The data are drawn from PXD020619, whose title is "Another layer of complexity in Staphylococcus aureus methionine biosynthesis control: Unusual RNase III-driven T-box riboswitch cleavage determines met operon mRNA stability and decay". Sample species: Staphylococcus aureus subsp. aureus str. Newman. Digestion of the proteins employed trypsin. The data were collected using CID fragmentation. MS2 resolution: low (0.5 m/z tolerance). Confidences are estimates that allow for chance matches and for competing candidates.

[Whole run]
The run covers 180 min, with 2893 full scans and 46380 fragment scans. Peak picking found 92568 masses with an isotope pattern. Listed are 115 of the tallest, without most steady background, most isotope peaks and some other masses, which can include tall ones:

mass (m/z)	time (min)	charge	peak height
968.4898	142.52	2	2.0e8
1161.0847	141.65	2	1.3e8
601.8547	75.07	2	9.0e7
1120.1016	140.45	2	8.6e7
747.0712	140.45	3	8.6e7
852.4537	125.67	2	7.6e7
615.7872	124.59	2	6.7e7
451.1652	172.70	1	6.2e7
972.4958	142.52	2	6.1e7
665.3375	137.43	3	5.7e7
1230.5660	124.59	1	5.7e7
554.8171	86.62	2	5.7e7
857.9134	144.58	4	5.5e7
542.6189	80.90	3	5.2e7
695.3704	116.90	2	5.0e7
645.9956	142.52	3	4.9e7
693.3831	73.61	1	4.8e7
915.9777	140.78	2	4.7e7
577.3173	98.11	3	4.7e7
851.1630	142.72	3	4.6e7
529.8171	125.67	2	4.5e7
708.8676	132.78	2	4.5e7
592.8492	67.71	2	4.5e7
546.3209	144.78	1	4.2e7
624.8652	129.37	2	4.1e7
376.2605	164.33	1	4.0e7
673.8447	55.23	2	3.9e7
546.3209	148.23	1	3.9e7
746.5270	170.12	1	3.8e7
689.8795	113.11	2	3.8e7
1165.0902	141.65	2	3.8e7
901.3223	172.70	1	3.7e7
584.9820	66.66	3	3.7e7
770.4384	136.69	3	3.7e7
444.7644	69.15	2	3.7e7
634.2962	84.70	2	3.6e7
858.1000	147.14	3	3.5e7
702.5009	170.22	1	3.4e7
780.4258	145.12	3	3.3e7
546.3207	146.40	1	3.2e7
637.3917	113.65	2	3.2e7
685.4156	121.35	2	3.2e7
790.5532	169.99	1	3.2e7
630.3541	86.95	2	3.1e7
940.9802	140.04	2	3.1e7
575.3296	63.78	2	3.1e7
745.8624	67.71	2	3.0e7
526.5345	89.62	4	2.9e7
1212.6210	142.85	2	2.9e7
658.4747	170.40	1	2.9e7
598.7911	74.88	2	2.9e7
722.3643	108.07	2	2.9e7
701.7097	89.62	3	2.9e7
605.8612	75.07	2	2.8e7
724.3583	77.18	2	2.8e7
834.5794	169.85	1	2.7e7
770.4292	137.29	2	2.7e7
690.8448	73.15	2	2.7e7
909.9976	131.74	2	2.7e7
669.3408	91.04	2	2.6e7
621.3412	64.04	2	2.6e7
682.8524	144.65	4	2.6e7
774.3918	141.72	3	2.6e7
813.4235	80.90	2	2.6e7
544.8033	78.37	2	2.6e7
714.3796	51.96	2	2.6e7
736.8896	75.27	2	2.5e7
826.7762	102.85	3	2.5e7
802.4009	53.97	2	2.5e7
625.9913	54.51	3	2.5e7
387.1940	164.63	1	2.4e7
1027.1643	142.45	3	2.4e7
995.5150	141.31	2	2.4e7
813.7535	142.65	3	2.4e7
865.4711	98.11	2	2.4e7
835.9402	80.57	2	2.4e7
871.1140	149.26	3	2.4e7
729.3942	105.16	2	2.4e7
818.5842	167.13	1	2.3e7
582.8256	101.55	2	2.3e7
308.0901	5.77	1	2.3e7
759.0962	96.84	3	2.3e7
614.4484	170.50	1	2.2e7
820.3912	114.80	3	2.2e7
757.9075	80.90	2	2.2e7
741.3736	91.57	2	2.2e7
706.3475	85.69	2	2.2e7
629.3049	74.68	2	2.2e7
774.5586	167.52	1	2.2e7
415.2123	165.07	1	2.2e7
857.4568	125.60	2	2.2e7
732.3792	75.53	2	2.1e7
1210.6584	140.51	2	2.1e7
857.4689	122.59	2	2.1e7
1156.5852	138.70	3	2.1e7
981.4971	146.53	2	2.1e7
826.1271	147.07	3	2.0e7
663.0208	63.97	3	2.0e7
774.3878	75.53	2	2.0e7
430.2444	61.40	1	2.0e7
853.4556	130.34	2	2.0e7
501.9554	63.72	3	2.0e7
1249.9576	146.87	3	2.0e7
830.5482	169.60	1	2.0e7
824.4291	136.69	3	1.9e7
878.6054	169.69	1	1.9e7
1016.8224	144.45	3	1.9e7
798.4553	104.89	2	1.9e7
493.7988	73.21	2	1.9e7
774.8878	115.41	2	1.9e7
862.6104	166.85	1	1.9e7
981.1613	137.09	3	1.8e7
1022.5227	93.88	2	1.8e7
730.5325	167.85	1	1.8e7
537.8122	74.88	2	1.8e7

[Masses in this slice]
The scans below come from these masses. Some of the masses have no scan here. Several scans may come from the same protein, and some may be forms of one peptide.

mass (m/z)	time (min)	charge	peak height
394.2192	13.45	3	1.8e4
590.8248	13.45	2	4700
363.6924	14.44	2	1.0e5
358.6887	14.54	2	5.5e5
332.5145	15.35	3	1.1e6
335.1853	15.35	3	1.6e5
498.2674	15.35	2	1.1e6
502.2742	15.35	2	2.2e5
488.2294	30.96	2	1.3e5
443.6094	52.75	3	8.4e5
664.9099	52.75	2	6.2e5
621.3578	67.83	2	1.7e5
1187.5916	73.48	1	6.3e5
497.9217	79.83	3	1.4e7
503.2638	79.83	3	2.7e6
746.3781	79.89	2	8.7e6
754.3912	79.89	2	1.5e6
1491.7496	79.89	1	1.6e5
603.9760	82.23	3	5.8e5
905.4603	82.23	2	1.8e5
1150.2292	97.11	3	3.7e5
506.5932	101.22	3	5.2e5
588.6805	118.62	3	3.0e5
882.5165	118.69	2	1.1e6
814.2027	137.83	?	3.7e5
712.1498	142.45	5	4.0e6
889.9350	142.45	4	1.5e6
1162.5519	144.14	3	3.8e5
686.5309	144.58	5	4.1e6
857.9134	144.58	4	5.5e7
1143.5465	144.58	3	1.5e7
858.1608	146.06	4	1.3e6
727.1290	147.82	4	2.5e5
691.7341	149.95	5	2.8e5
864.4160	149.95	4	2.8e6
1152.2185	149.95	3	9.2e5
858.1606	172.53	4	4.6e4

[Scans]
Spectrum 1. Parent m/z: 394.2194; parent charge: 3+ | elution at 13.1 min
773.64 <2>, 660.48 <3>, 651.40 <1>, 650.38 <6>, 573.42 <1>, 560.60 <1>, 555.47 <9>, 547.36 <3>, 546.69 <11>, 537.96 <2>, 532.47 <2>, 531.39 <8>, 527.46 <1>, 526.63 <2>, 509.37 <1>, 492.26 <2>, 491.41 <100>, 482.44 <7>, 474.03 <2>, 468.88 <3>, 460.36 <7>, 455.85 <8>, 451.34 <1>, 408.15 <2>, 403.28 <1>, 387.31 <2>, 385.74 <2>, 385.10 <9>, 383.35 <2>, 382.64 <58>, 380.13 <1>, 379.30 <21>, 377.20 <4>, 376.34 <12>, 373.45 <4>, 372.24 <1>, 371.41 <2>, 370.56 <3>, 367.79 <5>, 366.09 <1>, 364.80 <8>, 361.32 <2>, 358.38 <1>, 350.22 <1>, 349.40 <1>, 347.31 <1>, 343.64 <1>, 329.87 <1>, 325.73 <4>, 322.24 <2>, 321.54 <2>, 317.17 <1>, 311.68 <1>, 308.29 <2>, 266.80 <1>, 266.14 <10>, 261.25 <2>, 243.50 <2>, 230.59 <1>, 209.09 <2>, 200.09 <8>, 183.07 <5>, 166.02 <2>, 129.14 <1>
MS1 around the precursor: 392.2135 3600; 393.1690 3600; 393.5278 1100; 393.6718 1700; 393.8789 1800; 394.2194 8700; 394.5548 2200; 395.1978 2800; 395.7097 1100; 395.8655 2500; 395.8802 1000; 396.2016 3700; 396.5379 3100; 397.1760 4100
Rank 1: AQAHIEAGAK[Carbamidomethyl]K, probability 70%
Source protein: Glyceraldehyde-3-phosphate dehydrogenase (gapA, P0A038), if the peptide is right
Peak identities: 183.07 is b2-NH3, 200.09 is b2, 266.14 is y5^2, 325.73 is b6^2, 361.32 is b7^2, 387.31 is y7^2, 455.85 is y8^2, 460.36 is y4, 491.41 is y9^2, 531.39 is y5, 532.47 is y5+i, 546.69 is y10-H2O^2 or y10-NH3^2, 555.47 is y10^2, 650.38 is b6, 651.40 is b6+i, 660.48 is y6

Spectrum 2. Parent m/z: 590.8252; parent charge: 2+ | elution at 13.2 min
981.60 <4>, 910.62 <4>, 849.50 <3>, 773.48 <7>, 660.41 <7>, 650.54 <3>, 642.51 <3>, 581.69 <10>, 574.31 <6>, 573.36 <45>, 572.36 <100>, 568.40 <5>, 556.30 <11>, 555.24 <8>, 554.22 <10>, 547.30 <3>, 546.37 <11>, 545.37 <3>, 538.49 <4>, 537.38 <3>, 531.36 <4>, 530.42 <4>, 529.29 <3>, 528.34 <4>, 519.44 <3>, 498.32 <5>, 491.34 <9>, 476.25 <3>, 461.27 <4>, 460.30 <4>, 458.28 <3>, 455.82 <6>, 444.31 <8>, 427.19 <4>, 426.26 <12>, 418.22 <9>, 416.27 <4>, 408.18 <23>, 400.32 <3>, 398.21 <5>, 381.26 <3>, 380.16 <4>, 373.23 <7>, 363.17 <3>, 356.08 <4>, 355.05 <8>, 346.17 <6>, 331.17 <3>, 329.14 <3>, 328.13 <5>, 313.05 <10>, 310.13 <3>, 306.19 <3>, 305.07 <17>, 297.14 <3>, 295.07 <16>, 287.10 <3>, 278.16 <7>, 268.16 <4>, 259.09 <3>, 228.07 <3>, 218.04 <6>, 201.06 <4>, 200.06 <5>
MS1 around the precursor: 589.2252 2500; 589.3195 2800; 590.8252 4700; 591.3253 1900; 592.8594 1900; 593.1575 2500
Rank 1: AQAHIEAGAK[Carbamidomethyl]K, probability 70%
Source protein: Glyceraldehyde-3-phosphate dehydrogenase (gapA, P0A038), if the peptide is right
Peak identities: 200.06 is b2, 380.16 is a4, 408.18 is b4, 460.30 is y4, 491.34 is y9^2, 546.37 is y10-H2O^2, 581.69 is p-H2O^2, 650.54 is b6, 660.41 is y6, 773.48 is y7, 849.50 is b9, 910.62 is y8, 981.60 is y9

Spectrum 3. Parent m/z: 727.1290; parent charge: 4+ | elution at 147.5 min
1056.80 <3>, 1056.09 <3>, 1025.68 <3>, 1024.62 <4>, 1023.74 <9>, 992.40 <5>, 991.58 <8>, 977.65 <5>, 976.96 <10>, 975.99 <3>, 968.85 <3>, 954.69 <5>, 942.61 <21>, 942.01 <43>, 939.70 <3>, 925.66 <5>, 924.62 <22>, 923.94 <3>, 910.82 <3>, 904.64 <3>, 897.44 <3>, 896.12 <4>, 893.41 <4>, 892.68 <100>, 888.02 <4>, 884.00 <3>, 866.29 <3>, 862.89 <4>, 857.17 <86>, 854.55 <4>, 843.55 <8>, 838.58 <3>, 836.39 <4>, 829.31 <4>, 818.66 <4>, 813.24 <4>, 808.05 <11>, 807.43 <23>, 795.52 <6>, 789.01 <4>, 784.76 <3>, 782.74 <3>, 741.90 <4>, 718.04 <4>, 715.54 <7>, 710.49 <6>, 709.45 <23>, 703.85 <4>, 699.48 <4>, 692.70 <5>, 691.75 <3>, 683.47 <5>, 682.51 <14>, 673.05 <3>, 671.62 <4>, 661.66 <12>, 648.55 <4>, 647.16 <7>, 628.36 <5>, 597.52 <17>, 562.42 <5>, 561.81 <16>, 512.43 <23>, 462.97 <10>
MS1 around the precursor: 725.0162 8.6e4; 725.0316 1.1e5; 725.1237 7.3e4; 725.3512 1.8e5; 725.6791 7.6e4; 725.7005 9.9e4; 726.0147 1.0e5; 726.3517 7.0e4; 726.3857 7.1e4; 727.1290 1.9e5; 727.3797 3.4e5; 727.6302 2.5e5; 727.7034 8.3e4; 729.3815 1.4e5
Rank 1: [Delta:H(2)C(2)]-IQEVEGLEVVAVNDLTDDDMLAHLLK, probability 35%
Source protein: Glyceraldehyde-3-phosphate dehydrogenase (gapA, P0A038), if the peptide is right
Peak identities: 462.97 is b8^2, 512.43 is b9^2, 597.52 is a5 or b11^2, 661.66 is y18^3, 682.51 is b6, 683.47 is b6+i, 795.52 is b7, 807.43 is y14^2, 857.17 is y15^2, 892.68 is y16^2, 924.62 is b8, 925.66 is b8+i, 942.01 is y17^2, 991.58 is y18^2, 1023.74 is b9, 1024.62 is b9+i

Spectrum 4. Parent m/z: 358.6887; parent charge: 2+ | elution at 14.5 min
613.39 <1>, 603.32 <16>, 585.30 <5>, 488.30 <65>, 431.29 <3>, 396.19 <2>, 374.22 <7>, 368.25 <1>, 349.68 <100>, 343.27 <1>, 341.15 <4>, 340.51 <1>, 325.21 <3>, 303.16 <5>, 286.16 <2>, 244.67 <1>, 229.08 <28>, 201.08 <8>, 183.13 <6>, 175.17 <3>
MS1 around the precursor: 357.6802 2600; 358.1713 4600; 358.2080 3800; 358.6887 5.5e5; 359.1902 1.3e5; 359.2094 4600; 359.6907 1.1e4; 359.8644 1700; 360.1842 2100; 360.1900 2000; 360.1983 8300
Rank 1: LDGGAQR, probability 99%
Source protein: Glyceraldehyde-3-phosphate dehydrogenase (gapA, P0A038)
Peak identities: 175.17 is y1, 201.08 is a2, 229.08 is b2, 303.16 is y2, 325.21 is b4-H2O, 343.27 is b4, 349.68 is p-H2O^2, 374.22 is y3, 396.19 is b5-H2O, 431.29 is y4, 488.30 is y5, 585.30 is y6-H2O, 603.32 is y6

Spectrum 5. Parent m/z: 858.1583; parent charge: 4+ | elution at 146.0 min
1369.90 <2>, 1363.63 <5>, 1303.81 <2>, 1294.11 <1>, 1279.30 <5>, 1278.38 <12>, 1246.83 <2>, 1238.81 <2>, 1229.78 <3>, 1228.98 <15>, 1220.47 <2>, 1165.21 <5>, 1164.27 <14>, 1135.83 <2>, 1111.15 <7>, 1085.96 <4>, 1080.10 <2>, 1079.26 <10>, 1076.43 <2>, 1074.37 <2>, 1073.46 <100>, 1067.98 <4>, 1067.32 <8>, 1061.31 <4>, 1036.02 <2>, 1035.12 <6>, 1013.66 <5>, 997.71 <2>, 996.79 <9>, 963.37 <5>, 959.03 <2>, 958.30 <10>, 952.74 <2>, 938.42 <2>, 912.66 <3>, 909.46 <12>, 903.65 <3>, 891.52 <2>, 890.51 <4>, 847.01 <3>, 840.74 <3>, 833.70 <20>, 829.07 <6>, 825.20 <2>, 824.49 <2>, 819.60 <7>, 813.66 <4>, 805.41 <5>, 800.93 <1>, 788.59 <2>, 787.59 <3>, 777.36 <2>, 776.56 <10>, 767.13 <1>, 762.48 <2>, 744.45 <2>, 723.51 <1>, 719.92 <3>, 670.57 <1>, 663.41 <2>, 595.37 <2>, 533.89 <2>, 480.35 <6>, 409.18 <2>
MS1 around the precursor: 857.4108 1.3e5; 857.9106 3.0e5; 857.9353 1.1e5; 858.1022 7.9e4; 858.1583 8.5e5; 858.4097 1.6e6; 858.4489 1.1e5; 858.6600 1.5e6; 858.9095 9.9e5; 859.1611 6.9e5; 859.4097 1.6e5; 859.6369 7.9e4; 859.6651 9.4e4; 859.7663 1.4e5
Rank 1: VLNDDFGLVEGLMTTIHAYTGDQ[Deamidated]NTQDAPHR, probability 25%; alternatively VLN[Deamidated]DDFGLVEGLMTTIHAYTGDQNTQDAPHR, probability 20%; alternatively VLNDDFGLVEGLMTTIHAYTGDQN[Deamidated]TQDAPHR, probability 15%
The peaks do not settle the modification site.
Source protein: Glyceraldehyde-3-phosphate dehydrogenase (gapA, P0A038), if the peptide is right
Peak identities, assuming the first: 480.35 is y4, 744.45 is b7-NH3, 909.46 is y25^3, 996.79 is y27^3, 1073.46 is y29^3, 1079.26 is y19^2, 1164.27 is y21^2 or y10-H2O, 1228.98 is y22^2, 1278.38 is y23^2, 1363.63 is y25^2

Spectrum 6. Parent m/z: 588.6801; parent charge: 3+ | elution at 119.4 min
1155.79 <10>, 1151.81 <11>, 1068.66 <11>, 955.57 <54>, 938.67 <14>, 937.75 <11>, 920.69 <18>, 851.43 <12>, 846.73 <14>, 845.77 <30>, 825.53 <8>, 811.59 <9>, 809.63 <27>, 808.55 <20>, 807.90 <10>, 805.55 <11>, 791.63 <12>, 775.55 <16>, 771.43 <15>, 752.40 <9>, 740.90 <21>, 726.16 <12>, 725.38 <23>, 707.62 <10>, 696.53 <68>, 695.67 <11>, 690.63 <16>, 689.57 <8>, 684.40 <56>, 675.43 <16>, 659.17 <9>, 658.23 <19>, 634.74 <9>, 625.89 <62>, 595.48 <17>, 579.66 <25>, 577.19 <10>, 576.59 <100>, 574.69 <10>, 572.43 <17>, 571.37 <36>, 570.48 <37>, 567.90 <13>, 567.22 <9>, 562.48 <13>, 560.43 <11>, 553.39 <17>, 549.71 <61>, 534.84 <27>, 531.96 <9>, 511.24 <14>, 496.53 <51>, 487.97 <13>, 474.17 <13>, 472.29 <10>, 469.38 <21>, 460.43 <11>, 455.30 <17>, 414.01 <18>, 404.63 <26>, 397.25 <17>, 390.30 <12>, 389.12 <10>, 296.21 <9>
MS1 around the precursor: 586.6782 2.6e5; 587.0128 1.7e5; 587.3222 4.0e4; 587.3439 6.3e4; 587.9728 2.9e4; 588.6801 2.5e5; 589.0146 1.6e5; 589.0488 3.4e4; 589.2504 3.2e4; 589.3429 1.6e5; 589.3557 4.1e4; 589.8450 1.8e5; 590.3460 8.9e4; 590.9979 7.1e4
Rank 1: VPVATGSLTELTVVLEK[Label:13C(6)15N(2)], probability 99%
Source protein: Glyceraldehyde-3-phosphate dehydrogenase (gapA, P0A038)
Peak identities: 296.21 is b3, 397.25 is y3, 414.01 is b9^2, 496.53 is y4, 534.84 is b11^2, 577.19 is y10^2, 595.48 is y5, 625.89 is b13-H2O^2, 684.40 is b14^2, 696.53 is y6, 791.63 is y7-H2O, 805.55 is b16^2, 808.55 is b9-H2O, 809.63 is y7, 938.67 is y8, 955.57 is b10, 1068.66 is b11

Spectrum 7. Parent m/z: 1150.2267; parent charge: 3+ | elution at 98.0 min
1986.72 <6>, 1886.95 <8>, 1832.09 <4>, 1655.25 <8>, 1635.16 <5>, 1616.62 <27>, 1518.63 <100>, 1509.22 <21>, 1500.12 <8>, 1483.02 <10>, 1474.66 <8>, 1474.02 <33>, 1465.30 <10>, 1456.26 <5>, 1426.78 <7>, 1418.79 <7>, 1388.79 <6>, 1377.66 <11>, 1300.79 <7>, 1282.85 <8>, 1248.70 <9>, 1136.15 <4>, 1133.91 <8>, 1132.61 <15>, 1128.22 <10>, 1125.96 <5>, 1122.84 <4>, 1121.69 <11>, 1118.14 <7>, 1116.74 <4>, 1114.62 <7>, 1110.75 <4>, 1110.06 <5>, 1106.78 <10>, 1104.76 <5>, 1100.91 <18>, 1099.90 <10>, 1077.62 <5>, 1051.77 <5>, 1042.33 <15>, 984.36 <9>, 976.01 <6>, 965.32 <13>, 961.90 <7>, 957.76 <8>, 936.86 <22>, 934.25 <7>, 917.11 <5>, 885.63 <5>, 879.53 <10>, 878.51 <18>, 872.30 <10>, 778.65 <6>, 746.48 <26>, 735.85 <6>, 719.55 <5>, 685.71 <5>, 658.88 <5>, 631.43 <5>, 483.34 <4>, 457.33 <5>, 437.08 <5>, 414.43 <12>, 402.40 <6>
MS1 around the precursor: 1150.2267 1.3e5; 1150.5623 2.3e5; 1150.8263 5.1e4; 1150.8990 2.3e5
Rank 1: no peptide assigned

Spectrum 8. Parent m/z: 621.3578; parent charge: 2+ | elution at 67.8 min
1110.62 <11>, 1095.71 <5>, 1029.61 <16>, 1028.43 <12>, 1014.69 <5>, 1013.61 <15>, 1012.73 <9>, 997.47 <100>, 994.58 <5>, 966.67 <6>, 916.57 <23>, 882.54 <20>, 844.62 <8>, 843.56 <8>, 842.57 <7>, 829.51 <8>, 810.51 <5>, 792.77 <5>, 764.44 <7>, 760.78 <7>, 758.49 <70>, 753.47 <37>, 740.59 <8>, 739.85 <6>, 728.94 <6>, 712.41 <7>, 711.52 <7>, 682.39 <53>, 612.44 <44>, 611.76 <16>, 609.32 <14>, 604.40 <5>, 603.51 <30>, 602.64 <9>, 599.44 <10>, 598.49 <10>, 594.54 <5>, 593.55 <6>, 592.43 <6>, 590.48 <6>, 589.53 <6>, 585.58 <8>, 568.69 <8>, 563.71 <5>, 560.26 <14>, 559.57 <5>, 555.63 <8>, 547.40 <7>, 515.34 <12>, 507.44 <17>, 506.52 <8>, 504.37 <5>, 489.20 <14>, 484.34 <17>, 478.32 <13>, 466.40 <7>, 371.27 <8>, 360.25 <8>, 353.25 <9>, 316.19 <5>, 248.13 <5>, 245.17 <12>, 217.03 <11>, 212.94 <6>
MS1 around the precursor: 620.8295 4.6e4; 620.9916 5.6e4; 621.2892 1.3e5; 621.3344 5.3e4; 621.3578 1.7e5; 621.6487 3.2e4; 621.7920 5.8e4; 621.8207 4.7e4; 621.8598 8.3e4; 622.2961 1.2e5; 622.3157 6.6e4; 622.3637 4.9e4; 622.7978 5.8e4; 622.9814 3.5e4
Rank 1: VLISAPATGD[Carbamidomethyl]LK, probability 70%
Source protein: Glyceraldehyde-3-phosphate dehydrogenase (gapA, P0A038), if the peptide is right
Peak identities: 466.40 is b5-H2O, 484.34 is b5, 489.20 is y4, 515.34 is y10^2, 590.48 is y5, 612.44 is p-H2O^2, 753.47 is b8, 758.49 is y7, 810.51 is b9, 829.51 is y8, 916.57 is y9, 1029.61 is y10, 1095.71 is b11

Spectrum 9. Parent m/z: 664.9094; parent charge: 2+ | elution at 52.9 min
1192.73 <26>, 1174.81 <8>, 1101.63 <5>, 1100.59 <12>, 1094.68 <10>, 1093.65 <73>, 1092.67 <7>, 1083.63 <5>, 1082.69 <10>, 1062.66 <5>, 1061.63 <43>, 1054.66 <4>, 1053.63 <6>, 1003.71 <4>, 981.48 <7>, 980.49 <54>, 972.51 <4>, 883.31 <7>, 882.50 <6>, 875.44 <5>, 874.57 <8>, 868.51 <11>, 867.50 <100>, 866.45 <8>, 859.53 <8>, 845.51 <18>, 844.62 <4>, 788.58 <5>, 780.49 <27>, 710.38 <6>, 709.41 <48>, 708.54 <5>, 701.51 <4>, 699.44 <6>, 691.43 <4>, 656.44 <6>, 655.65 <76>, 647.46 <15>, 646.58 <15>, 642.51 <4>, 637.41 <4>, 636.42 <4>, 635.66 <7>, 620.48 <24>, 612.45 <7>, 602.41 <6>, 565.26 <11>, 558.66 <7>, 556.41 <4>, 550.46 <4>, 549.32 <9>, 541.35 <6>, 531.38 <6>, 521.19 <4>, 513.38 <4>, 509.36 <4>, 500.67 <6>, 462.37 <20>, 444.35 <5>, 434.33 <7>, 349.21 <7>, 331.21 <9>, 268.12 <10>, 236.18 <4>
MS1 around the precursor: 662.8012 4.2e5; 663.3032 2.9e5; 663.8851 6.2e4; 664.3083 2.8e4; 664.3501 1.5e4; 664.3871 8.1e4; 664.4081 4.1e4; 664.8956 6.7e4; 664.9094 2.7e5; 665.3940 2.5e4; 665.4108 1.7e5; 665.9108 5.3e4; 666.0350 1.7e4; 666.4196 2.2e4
Rank 1: K[Label:13C(6)15N(2)]VLISAPATGDLK[Label:13C(6)15N(2)], probability 99%
Source protein: Glyceraldehyde-3-phosphate dehydrogenase (gapA, P0A038)
Peak identities: 236.18 is b2, 268.12 is y2, 331.21 is b3-H2O, 349.21 is b3, 444.35 is b4-H2O, 462.37 is b4, 531.38 is b5-H2O, 541.35 is y5, 549.32 is b5, 550.46 is b5+i, 602.41 is b6-H2O, 612.45 is y6, 620.48 is b6, 655.65 is p-H2O^2, 691.43 is y7-H2O, 699.44 is b7-H2O, 709.41 is y7, 710.38 is y7+i, 780.49 is y8, 788.58 is b8, 867.50 is y9, 868.51 is y9+i, 980.49 is y10, 981.48 is y10+i, 1061.63 is b11, 1062.66 is b11+i, 1093.65 is y11, 1094.68 is y11+i, 1174.81 is b12, 1192.73 is y12

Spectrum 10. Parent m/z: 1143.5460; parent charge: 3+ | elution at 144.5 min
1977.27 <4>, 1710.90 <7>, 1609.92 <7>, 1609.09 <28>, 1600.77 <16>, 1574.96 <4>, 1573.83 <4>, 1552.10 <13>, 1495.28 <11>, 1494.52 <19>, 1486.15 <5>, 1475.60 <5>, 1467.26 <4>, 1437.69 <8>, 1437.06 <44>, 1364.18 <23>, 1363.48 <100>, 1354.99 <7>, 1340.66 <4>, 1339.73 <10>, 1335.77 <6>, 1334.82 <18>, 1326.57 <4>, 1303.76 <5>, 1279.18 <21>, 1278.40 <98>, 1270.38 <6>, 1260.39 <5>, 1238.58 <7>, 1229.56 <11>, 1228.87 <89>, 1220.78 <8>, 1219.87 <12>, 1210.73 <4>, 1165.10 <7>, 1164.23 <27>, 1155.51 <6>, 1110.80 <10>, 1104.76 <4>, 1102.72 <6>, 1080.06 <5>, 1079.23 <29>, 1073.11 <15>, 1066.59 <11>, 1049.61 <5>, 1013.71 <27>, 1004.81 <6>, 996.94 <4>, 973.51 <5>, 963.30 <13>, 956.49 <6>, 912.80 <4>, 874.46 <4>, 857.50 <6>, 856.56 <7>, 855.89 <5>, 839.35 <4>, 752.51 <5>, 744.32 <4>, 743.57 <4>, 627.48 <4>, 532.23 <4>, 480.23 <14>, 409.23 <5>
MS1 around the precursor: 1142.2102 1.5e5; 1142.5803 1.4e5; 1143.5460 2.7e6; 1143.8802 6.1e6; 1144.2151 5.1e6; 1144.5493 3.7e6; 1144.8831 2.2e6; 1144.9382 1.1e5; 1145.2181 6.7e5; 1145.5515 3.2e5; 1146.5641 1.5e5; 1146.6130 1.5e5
Rank 1: VLNDDFGLVEGLMTTIHAYTGDQNTQDAPHR, probability 99%
Source protein: Glyceraldehyde-3-phosphate dehydrogenase (gapA, P0A038)
Peak identities: 409.23 is y3, 480.23 is y4, 744.32 is b7-NH3, 855.89 is y15^2, 874.46 is b8, 912.80 is y16^2, 956.49 is b9-NH3, 963.30 is y17^2, 973.51 is b9, 1013.71 is y18^2, 1049.61 is y9-NH3, 1066.59 is y9, 1073.11 is y29^3, 1079.23 is y19^2, 1102.72 is b10, 1110.80 is y30^3, 1164.23 is y21^2, 1219.87 is y22-H2O^2, 1228.87 is y22^2, 1238.58 is y11, 1278.40 is y23^2, 1334.82 is y24^2, 1339.73 is y12, 1340.66 is y12+i, 1363.48 is y25^2, 1437.06 is y26^2, 1494.52 is y27^2, 1552.10 is y28^2, 1573.83 is y14, 1574.96 is y14+i, 1609.09 is y29^2, 1710.90 is y15

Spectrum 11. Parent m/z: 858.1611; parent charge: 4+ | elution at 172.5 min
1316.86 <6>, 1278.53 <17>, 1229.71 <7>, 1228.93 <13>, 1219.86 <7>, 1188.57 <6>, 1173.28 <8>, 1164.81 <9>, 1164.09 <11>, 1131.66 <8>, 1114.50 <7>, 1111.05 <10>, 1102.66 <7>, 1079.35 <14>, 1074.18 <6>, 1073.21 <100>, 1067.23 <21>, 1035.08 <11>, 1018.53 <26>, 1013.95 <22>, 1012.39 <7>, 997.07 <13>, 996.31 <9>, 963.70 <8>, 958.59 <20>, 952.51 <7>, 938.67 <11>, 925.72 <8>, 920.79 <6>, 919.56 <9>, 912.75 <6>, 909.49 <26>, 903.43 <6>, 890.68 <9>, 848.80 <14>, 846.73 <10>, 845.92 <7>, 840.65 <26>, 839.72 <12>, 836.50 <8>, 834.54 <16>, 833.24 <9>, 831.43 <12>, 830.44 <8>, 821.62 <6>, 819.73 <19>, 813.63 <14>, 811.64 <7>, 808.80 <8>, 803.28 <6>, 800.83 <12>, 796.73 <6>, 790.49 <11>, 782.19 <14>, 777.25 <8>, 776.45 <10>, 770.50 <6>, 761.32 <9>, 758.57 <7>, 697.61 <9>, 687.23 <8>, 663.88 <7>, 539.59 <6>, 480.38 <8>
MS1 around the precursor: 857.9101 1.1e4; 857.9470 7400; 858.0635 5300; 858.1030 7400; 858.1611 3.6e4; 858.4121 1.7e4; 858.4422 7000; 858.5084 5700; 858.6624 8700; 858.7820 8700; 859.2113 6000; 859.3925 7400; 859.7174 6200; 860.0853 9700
Rank 1: VLNDDFGLVEGLMTTIHAYTGDQNTQDAPHR as its M+1 isotope, probability 70%; alternatively VLNDDFGLVEGLMTTIHAYTGDQN[Deamidated]TQDAPHR, probability 10%; alternatively VLNDDFGLVEGLMTTIHAYTGDQ[Deamidated]NTQDAPHR, probability 5%
Source protein: Glyceraldehyde-3-phosphate dehydrogenase (gapA, P0A038)
Peak identities, assuming the first: 480.38 is y4, 687.23 is b6-NH3, 761.32 is b7, 912.75 is y16^2, 919.56 is b17-H2O^2, 938.67 is y8, 1013.95 is y18^2, 1035.08 is y28^3, 1073.21 is y29^3, 1079.35 is y19^2, 1102.66 is b10, 1164.09 is y21^2, 1173.28 is b22-H2O^2, 1228.93 is y22^2, 1278.53 is y23^2

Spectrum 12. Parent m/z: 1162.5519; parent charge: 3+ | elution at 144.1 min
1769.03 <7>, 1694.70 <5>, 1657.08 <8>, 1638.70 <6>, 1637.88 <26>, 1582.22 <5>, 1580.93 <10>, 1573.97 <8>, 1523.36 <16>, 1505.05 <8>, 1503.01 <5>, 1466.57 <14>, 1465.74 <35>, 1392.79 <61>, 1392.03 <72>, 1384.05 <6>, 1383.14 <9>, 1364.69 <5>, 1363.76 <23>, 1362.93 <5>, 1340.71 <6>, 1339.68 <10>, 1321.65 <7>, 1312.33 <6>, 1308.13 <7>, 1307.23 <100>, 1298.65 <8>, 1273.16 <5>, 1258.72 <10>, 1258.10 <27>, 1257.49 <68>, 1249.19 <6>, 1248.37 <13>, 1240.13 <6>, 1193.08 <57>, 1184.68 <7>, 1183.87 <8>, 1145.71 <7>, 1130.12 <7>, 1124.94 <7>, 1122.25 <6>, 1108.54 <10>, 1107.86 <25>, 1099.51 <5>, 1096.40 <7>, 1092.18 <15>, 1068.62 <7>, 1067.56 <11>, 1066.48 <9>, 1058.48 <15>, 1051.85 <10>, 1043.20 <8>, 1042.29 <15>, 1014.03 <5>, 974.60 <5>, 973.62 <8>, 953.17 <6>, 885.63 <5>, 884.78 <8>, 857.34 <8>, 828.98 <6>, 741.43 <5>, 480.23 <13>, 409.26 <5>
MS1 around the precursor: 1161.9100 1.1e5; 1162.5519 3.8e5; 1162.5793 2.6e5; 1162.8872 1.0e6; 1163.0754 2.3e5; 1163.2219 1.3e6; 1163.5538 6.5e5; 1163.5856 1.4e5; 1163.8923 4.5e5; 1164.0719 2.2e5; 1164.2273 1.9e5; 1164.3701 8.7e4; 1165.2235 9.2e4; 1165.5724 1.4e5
Rank 1: VLNDDFGLVEGLMTTIH[Carbamidomethyl]AYTGDQNTQDAPHR, probability 35%
Source protein: Glyceraldehyde-3-phosphate dehydrogenase (gapA, P0A038), if the peptide is right
Peak identities: 409.26 is y3, 480.23 is y4, 857.34 is b8-NH3, 973.62 is b9, 974.60 is b9+i, 1042.29 is y18^2, 1066.48 is y9, 1092.18 is y29^3, 1107.86 is y19^2, 1248.37 is y22-H2O^2 or y22-NH3^2, 1257.49 is y22^2, 1321.65 is y12-H2O, 1339.68 is y12, 1340.71 is y12+i, 1383.14 is y25-NH3^2 or y25-H2O^2, 1392.03 is y25^2

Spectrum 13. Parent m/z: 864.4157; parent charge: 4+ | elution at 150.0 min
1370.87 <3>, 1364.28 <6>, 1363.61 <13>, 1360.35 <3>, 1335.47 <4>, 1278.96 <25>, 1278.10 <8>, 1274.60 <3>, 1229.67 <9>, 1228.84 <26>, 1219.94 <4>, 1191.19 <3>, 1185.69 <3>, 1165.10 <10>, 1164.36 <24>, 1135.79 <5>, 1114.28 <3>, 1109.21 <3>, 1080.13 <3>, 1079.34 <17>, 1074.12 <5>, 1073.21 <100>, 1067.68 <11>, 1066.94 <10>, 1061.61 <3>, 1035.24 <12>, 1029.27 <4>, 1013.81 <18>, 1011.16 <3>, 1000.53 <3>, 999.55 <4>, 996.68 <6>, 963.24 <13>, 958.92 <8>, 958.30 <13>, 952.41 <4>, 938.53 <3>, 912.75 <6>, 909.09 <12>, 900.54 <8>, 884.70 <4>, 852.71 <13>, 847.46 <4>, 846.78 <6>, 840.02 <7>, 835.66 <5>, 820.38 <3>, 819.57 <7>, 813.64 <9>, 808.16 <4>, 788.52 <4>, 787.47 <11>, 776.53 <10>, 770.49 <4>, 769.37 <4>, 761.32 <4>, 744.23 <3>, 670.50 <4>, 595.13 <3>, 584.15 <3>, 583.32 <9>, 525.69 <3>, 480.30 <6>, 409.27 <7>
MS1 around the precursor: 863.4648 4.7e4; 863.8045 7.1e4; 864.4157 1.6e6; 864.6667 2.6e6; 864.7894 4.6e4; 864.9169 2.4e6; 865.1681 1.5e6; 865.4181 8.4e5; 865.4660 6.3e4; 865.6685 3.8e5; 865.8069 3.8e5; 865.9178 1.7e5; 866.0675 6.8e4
Against scan 10, this peptide measures about 26.02 Da heavier. Shared peaks include that scan's y17^2, y18^2, y19^2, y21^2, y22^2, y23^2, y25^2 and y29^3. Moved by the same mass: scan 10's b8 to 900.54, b9 to 999.55.
Rank 1: [Delta:H(2)C(2)]-VLNDDFGLVEGLMTTIHAYTGDQNTQDAPHR, probability 85%
Source protein: Glyceraldehyde-3-phosphate dehydrogenase (gapA, P0A038)
Peak identities: 409.27 is y3, 480.30 is y4, 583.32 is b5, 584.15 is b5+i, 776.53 is y21^3, 787.47 is b7, 788.52 is b7+i, 852.71 is y23^3, 900.54 is b8, 938.53 is y8, 958.30 is y26^3, 963.24 is y17^2, 999.55 is b9, 1000.53 is b9+i, 1013.81 is y18^2, 1035.24 is y28^3, 1073.21 is y29^3, 1079.34 is y19^2, 1109.21 is b20^2, 1135.79 is y20^2, 1164.36 is y21^2, 1185.69 is b11, 1228.84 is y22^2, 1278.10 is y23^2, 1363.61 is y25^2

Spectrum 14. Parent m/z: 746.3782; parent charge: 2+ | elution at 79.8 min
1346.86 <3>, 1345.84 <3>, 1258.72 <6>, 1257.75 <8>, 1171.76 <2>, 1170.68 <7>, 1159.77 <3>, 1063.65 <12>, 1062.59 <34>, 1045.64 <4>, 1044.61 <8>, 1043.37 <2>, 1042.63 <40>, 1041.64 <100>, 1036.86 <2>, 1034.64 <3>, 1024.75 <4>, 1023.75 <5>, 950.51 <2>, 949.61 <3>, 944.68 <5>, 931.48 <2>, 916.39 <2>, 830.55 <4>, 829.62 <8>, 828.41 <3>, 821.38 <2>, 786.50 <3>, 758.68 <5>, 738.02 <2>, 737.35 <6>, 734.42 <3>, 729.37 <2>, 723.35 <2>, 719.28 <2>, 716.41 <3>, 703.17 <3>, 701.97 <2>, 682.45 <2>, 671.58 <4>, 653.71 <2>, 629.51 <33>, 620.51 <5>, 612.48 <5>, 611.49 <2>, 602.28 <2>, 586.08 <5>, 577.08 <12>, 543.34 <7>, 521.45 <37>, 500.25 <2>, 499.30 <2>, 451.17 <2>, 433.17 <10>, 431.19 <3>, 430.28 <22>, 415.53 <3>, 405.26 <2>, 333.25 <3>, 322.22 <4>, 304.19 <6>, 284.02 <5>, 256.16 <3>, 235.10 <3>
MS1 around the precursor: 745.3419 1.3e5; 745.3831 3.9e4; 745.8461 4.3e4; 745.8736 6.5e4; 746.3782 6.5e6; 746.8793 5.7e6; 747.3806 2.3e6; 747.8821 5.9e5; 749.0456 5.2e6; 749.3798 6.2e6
Rank 1: SFSEPDASKLPWK, probability 99%
Source protein: Glyceraldehyde-3-phosphate dehydrogenase (gapA, P0A038)
Peak identities: 235.10 is b2, 304.19 is b3-H2O, 322.22 is b3, 333.25 is y2, 415.53 is y7^2, 430.28 is y3, 431.19 is y3+i, 433.17 is b4-H2O, 451.17 is b4, 521.45 is y9^2, 543.34 is y4, 577.08 is y10-H2O^2, 586.08 is y10^2, 629.51 is y11^2, 671.58 is y5, 716.41 is b7-H2O, 734.42 is b7, 758.68 is y6, 821.38 is b8, 829.62 is y7, 830.55 is y7+i, 931.48 is b9-H2O, 944.68 is y8, 949.61 is b9, 950.51 is b9+i, 1034.64 is a10, 1041.64 is y9, 1042.63 is y9+i, 1044.61 is b10-H2O, 1062.59 is b10, 1063.65 is b10+i, 1159.77 is b11, 1170.68 is y10, 1171.76 is y10+i, 1257.75 is y11, 1258.72 is y11+i, 1345.84 is b12, 1346.86 is b12+i

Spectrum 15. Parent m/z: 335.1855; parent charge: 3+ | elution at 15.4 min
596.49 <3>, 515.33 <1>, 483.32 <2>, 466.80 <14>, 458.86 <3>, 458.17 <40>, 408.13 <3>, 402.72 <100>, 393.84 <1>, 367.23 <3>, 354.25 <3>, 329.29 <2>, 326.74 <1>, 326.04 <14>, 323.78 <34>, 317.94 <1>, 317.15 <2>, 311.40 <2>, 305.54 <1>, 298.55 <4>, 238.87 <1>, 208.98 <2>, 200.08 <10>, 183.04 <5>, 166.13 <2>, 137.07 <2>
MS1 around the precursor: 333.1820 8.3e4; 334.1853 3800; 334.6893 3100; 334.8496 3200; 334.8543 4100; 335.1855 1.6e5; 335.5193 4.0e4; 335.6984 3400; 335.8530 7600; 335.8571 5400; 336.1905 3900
Rank 1: AQAHIEAGAK[Label:13C(6)15N(2)], probability 99%
Source protein: Glyceraldehyde-3-phosphate dehydrogenase (gapA, P0A038)
Peak identities: 183.04 is b2-NH3, 200.08 is b2, 298.55 is y6^2, 326.04 is b6^2, 354.25 is y4, 367.23 is y7^2, 402.72 is y8^2, 408.13 is b4, 466.80 is y9^2, 483.32 is y5, 596.49 is y6

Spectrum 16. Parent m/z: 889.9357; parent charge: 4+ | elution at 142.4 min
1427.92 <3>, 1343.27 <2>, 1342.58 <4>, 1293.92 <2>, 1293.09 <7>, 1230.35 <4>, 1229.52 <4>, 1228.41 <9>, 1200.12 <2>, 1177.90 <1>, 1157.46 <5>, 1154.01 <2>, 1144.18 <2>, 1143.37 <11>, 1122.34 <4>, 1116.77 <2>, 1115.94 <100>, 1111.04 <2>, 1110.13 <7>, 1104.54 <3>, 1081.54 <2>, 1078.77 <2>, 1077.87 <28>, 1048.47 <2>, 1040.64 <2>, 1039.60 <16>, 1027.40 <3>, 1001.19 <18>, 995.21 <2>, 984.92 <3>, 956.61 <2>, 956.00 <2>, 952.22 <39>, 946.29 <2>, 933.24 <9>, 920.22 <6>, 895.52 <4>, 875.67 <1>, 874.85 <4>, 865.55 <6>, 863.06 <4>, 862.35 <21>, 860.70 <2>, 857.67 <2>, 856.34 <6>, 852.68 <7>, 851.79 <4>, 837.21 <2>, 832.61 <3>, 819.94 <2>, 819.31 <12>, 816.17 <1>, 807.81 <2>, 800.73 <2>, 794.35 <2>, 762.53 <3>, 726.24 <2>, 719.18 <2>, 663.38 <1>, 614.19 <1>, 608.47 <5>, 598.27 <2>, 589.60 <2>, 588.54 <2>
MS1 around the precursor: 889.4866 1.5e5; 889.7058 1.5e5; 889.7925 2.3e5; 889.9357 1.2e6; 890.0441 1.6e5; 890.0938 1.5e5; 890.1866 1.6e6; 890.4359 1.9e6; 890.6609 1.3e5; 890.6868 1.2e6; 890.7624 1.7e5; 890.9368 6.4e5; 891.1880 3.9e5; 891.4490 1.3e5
Against scan 10, this peptide measures about 128.10 Da heavier. Shifted by that mass, divided by the ion's charge: that scan's y4 to 608.47 (y5 here), y17^2 to 1027.40 (y18^2 here), y19^2 to 1143.37 (y20^2 here), y21^2 to 1228.41 (y22^2 here).
Rank 1: VLNDDFGLVEGLMTTIHAYTGDQNTQDAPHRK, probability 99%
Source protein: Glyceraldehyde-3-phosphate dehydrogenase (gapA, P0A038)
Peak identities: 608.47 is y5, 819.31 is y22^3, 862.35 is y23^3, 933.24 is y25^3, 952.22 is y26^3, 1001.19 is y27^3, 1027.40 is y18^2, 1039.60 is y28^3, 1077.87 is y19^2 or y29^3, 1115.94 is y30^3 or b21-H2O^2, 1143.37 is y20^2, 1228.41 is y22^2

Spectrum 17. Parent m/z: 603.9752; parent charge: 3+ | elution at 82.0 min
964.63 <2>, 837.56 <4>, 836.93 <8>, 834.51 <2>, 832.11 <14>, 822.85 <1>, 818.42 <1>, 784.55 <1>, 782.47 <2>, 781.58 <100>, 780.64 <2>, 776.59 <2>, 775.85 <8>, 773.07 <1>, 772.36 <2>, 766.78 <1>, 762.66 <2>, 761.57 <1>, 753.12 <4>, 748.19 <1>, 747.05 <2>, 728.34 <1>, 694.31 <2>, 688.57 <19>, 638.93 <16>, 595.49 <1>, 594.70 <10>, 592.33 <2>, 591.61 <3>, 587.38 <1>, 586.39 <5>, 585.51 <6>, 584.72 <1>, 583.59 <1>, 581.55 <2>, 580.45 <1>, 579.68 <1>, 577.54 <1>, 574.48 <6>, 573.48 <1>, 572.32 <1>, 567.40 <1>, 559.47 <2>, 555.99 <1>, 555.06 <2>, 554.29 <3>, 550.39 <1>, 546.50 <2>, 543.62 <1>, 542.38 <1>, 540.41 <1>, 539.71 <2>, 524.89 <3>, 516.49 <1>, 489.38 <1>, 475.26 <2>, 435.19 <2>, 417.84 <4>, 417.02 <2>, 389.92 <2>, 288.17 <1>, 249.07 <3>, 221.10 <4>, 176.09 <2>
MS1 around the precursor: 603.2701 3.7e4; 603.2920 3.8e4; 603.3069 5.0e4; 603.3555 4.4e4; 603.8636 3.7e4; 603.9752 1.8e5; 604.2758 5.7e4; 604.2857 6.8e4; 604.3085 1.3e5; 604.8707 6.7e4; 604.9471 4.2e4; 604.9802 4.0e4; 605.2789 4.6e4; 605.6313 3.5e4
Rank 1: FTGEVEVVDGGFRVNGK, probability 99%
Source protein: Glyceraldehyde-3-phosphate dehydrogenase (gapA, P0A038)
Peak identities: 221.10 is a2, 249.07 is b2, 417.84 is y8^2, 435.19 is b4, 524.89 is y10^2, 574.48 is y11^2, 638.93 is y12^2, 688.57 is y13^2 or b13-H2O^2, 753.12 is y14^2, 781.58 is y15^2, 832.11 is y16^2, 834.51 is y8

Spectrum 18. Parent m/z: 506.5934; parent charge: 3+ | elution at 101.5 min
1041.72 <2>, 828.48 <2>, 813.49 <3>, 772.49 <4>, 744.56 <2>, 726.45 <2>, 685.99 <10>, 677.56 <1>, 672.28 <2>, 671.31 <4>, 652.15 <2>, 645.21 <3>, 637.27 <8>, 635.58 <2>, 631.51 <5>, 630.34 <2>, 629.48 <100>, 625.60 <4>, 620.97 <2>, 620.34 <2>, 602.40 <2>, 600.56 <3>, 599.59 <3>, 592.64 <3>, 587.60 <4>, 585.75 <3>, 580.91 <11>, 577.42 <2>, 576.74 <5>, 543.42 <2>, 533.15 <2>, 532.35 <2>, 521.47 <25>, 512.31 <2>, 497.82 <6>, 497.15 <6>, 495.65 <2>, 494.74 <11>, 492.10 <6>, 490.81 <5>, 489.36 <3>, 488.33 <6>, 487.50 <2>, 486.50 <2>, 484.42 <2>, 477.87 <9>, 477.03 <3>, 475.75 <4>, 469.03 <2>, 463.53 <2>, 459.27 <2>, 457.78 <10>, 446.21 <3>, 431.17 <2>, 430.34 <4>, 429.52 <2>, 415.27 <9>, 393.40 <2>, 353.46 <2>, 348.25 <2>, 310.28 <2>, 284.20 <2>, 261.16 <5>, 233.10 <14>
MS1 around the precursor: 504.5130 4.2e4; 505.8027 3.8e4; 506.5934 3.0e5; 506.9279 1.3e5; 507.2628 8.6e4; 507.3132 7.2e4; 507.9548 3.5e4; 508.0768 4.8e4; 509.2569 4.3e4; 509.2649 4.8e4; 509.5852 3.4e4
Against scan 14, the neutral mass is about 26.02 Da heavier. The peaks in common include scan 14's y3, y4, y9, y9^2, y10^2 and y11^2. Shifted by that mass: scan 14's b2 to 261.16, b4 to 477.03.
Rank 1: [Delta:H(2)C(2)]-SFSEPDASKLPWK, probability 75%
Source protein: Glyceraldehyde-3-phosphate dehydrogenase (gapA, P0A038), if the peptide is right
Peak identities: 233.10 is a2, 261.16 is b2, 415.27 is y7^2 or b8-H2O^2, 430.34 is y3, 431.17 is y3+i, 477.03 is b4, 488.33 is b9^2, 521.47 is y9^2, 543.42 is y4, 585.75 is y10^2, 629.48 is y11^2, 685.99 is b12^2, 1041.72 is y9

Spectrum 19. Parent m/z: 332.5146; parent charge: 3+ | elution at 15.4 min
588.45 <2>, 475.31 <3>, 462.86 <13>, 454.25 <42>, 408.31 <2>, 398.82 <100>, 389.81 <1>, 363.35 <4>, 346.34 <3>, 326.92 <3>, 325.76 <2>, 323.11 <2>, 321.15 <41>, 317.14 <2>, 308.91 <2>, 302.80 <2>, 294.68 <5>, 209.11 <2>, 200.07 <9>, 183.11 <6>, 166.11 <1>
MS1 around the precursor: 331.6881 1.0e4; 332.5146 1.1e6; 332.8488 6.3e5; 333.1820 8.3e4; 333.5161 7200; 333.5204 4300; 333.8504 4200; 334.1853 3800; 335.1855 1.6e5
Against scan 15, this peptide measures about 8.01 Da lighter. Shared peaks include scan 15's b2 and b4. Moved by the same mass, divided by the ion's charge: that scan's y4 to 346.34, y5 to 475.31, y6 to 588.45, y6^2 to 294.68, y7^2 to 363.35.
Rank 1: AQAHIEAGAK, probability 99%
Source protein: Glyceraldehyde-3-phosphate dehydrogenase (gapA, P0A038)
Peak identities: 183.11 is b2-NH3, 200.07 is b2, 294.68 is y6^2, 308.91 is y9^3, 326.92 is p-H2O^3, 346.34 is y4, 363.35 is y7^2, 398.82 is y8^2, 408.31 is b4, 462.86 is y9^2, 475.31 is y5, 588.45 is y6

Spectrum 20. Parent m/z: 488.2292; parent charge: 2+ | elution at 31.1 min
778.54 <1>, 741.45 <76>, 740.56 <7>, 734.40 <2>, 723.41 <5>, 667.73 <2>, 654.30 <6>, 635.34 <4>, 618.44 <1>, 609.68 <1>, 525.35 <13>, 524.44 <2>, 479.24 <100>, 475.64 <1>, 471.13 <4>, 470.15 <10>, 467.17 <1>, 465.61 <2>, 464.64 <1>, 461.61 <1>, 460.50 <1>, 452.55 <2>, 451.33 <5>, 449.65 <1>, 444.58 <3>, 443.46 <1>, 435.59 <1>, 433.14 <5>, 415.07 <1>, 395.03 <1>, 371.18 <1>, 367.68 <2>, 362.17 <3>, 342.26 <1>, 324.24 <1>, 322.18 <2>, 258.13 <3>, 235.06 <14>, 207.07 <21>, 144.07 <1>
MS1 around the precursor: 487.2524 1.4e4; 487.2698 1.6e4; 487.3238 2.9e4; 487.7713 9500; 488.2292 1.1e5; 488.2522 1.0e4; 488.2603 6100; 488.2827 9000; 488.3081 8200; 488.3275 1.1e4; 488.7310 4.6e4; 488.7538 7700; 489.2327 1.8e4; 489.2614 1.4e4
Relative to scan 14, this peptide measures about 516.30 Da lighter. Recurring here: that scan's b2, b3, b4 and b7. Shifted by that mass: scan 14's y9 to 525.35 (y5 here), y10 to 654.30 (y6 here), y11 to 741.45 (y7 here).
Rank 1: SFSEPDASK[Label:13C(6)15N(2)], probability 99%
Source protein: Glyceraldehyde-3-phosphate dehydrogenase (gapA, P0A038)
Peak identities: 207.07 is a2, 235.06 is b2, 322.18 is b3, 433.14 is b4-H2O, 451.33 is b4, 479.24 is p-H2O^2, 525.35 is y5, 635.34 is a6, 654.30 is y6, 723.41 is y7-H2O, 734.40 is b7, 741.45 is y7

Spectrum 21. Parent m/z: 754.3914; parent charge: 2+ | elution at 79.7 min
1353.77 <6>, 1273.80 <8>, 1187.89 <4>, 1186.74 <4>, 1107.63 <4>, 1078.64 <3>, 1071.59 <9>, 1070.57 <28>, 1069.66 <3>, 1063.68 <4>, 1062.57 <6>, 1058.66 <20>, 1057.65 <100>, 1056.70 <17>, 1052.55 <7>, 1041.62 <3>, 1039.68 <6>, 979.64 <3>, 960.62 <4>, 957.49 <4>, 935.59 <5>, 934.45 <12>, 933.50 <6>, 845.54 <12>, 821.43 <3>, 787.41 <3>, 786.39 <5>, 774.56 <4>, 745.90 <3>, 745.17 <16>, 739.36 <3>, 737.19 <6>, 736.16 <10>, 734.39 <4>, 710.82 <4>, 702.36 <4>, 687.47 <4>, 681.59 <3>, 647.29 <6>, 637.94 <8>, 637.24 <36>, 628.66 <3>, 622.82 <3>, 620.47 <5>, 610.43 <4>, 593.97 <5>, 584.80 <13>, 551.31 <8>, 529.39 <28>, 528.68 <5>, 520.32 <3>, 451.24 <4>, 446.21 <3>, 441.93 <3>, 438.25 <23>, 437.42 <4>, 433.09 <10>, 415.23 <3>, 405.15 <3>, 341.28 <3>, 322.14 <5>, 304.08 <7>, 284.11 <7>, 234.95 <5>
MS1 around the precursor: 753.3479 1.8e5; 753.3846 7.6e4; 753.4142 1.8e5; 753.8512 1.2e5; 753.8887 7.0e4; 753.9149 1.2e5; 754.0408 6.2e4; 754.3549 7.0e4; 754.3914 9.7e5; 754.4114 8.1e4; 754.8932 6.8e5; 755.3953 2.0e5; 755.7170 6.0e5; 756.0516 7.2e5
Against scan 14, the neutral mass is about 16.03 Da heavier. Shared peaks include scan 14's b2, b3, b4, b7 and b8. Moved by the same mass: that scan's y5 to 687.47, y6 to 774.56, y7 to 845.54, y8 to 960.62, y9 to 1057.65.
Rank 1: SFSEPDASK[Label:13C(6)15N(2)]LPWK[Label:13C(6)15N(2)], probability 99%
Source protein: Glyceraldehyde-3-phosphate dehydrogenase (gapA, P0A038)
Peak identities: 234.95 is b2, 304.08 is b3-H2O, 322.14 is b3, 341.28 is y2, 433.09 is b4-H2O, 438.25 is y3, 451.24 is b4, 529.39 is y9^2, 551.31 is y4, 593.97 is y10^2, 637.24 is y11^2, 687.47 is y5, 734.39 is b7, 745.17 is p-H2O^2, 774.56 is y6, 821.43 is b8, 845.54 is y7, 957.49 is b9, 960.62 is y8, 1039.68 is y9-H2O, 1052.55 is b10-H2O, 1057.65 is y9, 1058.66 is y9+i, 1070.57 is b10, 1071.59 is b10+i, 1186.74 is y10, 1273.80 is y11, 1353.77 is b12

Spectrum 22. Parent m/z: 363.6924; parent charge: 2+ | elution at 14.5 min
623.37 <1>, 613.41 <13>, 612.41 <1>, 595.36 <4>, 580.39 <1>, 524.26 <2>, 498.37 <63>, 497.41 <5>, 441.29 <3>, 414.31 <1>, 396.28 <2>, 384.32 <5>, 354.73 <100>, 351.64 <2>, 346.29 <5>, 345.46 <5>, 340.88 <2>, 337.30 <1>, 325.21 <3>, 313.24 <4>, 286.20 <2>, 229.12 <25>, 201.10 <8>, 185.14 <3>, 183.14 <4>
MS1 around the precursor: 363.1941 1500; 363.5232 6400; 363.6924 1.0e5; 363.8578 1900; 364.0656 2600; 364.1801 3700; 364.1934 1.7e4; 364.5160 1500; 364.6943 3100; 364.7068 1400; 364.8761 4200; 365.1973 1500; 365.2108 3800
Relative to scan 4, the neutral mass is about 10.01 Da heavier. The peaks in common include that scan's b2. Shifted by that mass: scan 4's y1 to 185.14, y2 to 313.24, y3 to 384.32, y4 to 441.29, y5 to 498.37.
Rank 1: LDGGAQR[Label:13C(6)15N(4)], probability 99%
Source protein: Glyceraldehyde-3-phosphate dehydrogenase (gapA, P0A038)
Peak identities: 185.14 is y1, 201.10 is a2, 229.12 is b2, 286.20 is b3, 313.24 is y2, 325.21 is b4-H2O, 354.73 is p-H2O^2, 384.32 is y3, 396.28 is b5-H2O, 441.29 is y4, 498.37 is y5, 524.26 is b6-H2O, 595.36 is y6-H2O, 613.41 is y6

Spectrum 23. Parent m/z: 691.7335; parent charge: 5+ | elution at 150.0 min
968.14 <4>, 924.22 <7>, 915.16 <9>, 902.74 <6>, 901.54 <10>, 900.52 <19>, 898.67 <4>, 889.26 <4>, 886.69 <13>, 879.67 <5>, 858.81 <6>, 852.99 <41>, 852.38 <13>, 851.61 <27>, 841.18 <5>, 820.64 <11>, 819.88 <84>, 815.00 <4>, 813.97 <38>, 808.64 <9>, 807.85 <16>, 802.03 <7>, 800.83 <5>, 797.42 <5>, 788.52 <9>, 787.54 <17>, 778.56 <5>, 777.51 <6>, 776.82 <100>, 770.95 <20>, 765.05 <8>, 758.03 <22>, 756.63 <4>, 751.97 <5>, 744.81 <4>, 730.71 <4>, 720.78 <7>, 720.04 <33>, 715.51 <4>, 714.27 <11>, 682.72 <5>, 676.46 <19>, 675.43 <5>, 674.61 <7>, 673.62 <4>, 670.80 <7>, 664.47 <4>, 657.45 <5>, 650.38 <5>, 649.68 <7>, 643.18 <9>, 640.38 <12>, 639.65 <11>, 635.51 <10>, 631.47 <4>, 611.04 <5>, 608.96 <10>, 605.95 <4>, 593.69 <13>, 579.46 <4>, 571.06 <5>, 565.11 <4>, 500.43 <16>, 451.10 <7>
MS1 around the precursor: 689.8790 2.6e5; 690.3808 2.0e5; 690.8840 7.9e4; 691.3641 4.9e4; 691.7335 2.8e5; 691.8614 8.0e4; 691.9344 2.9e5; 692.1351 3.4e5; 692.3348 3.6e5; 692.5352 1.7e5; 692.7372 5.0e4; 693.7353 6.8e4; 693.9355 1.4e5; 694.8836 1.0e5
Rank 1: unidentified

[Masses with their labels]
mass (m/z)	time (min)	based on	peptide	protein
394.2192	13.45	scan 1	AQAHIEAGAK[Carbamidomethyl]K (uncertain)	gapA, if the peptide is right
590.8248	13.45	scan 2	AQAHIEAGAK[Carbamidomethyl]K (uncertain)	gapA, if the peptide is right
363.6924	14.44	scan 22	LDGGAQR[Label:13C(6)15N(4)]	gapA
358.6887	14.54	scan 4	LDGGAQR	gapA
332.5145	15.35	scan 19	AQAHIEAGAK	gapA
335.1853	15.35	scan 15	AQAHIEAGAK[Label:13C(6)15N(2)]	gapA
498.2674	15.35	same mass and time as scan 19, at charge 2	AQAHIEAGAK	gapA
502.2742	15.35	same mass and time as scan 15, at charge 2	AQAHIEAGAK[Label:13C(6)15N(2)]	gapA
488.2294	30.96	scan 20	SFSEPDASK[Label:13C(6)15N(2)]	gapA
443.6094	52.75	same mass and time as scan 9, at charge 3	K[Label:13C(6)15N(2)]VLISAPATGDLK[Label:13C(6)15N(2)]	gapA
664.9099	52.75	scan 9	K[Label:13C(6)15N(2)]VLISAPATGDLK[Label:13C(6)15N(2)]	gapA
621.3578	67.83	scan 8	VLISAPATGD[Carbamidomethyl]LK (uncertain)	gapA, if the peptide is right
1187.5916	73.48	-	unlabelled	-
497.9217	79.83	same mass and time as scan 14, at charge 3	SFSEPDASKLPWK	gapA
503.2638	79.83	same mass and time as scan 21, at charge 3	SFSEPDASK[Label:13C(6)15N(2)]LPWK[Label:13C(6)15N(2)]	gapA
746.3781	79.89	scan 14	SFSEPDASKLPWK	gapA
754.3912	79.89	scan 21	SFSEPDASK[Label:13C(6)15N(2)]LPWK[Label:13C(6)15N(2)]	gapA
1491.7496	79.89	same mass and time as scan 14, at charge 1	SFSEPDASKLPWK	gapA
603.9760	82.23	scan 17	FTGEVEVVDGGFRVNGK	gapA
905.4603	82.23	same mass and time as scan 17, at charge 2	FTGEVEVVDGGFRVNGK	gapA
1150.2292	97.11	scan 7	unlabelled	-
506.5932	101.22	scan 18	[Delta:H(2)C(2)]-SFSEPDASKLPWK (uncertain)	gapA, if the peptide is right
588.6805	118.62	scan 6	VPVATGSLTELTVVLEK[Label:13C(6)15N(2)]	gapA
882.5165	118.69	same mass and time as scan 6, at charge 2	VPVATGSLTELTVVLEK[Label:13C(6)15N(2)]	gapA
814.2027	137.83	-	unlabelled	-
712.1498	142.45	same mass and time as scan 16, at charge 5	VLNDDFGLVEGLMTTIHAYTGDQNTQDAPHRK	gapA
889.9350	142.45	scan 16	VLNDDFGLVEGLMTTIHAYTGDQNTQDAPHRK	gapA
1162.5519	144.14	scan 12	VLNDDFGLVEGLMTTIH[Carbamidomethyl]AYTGDQNTQDAPHR (only a guess)	gapA, if the peptide is right
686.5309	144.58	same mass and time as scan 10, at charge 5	VLNDDFGLVEGLMTTIHAYTGDQNTQDAPHR	gapA
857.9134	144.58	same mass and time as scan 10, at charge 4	VLNDDFGLVEGLMTTIHAYTGDQNTQDAPHR	gapA
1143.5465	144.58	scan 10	VLNDDFGLVEGLMTTIHAYTGDQNTQDAPHR	gapA
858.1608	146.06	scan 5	VLNDDFGLVEGLMTTIHAYTGDQ[Deamidated]NTQDAPHR (only a guess)	gapA, if the peptide is right
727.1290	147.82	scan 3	[Delta:H(2)C(2)]-IQEVEGLEVVAVNDLTDDDMLAHLLK (only a guess)	gapA, if the peptide is right
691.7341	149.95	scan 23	unlabelled	-
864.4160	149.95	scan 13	[Delta:H(2)C(2)]-VLNDDFGLVEGLMTTIHAYTGDQNTQDAPHR	gapA
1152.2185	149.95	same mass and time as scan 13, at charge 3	[Delta:H(2)C(2)]-VLNDDFGLVEGLMTTIHAYTGDQNTQDAPHR	gapA
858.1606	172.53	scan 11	VLNDDFGLVEGLMTTIHAYTGDQNTQDAPHR as its M+1 isotope (modification uncertain)	gapA

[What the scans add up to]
- Scans 4, 6, 9, 10, 11, 13, 14, 15, 16, 17, 19, 20, 21 and 22: 9 peptides of Glyceraldehyde-3-phosphate dehydrogenase (gapA, P0A038). These scans cover residues 54-70, 74-86, 106-128, 162-193 and 228-251 of its 336 residues. Scans 1, 2, 3, 5, 8, 12 and 18 may belong here too.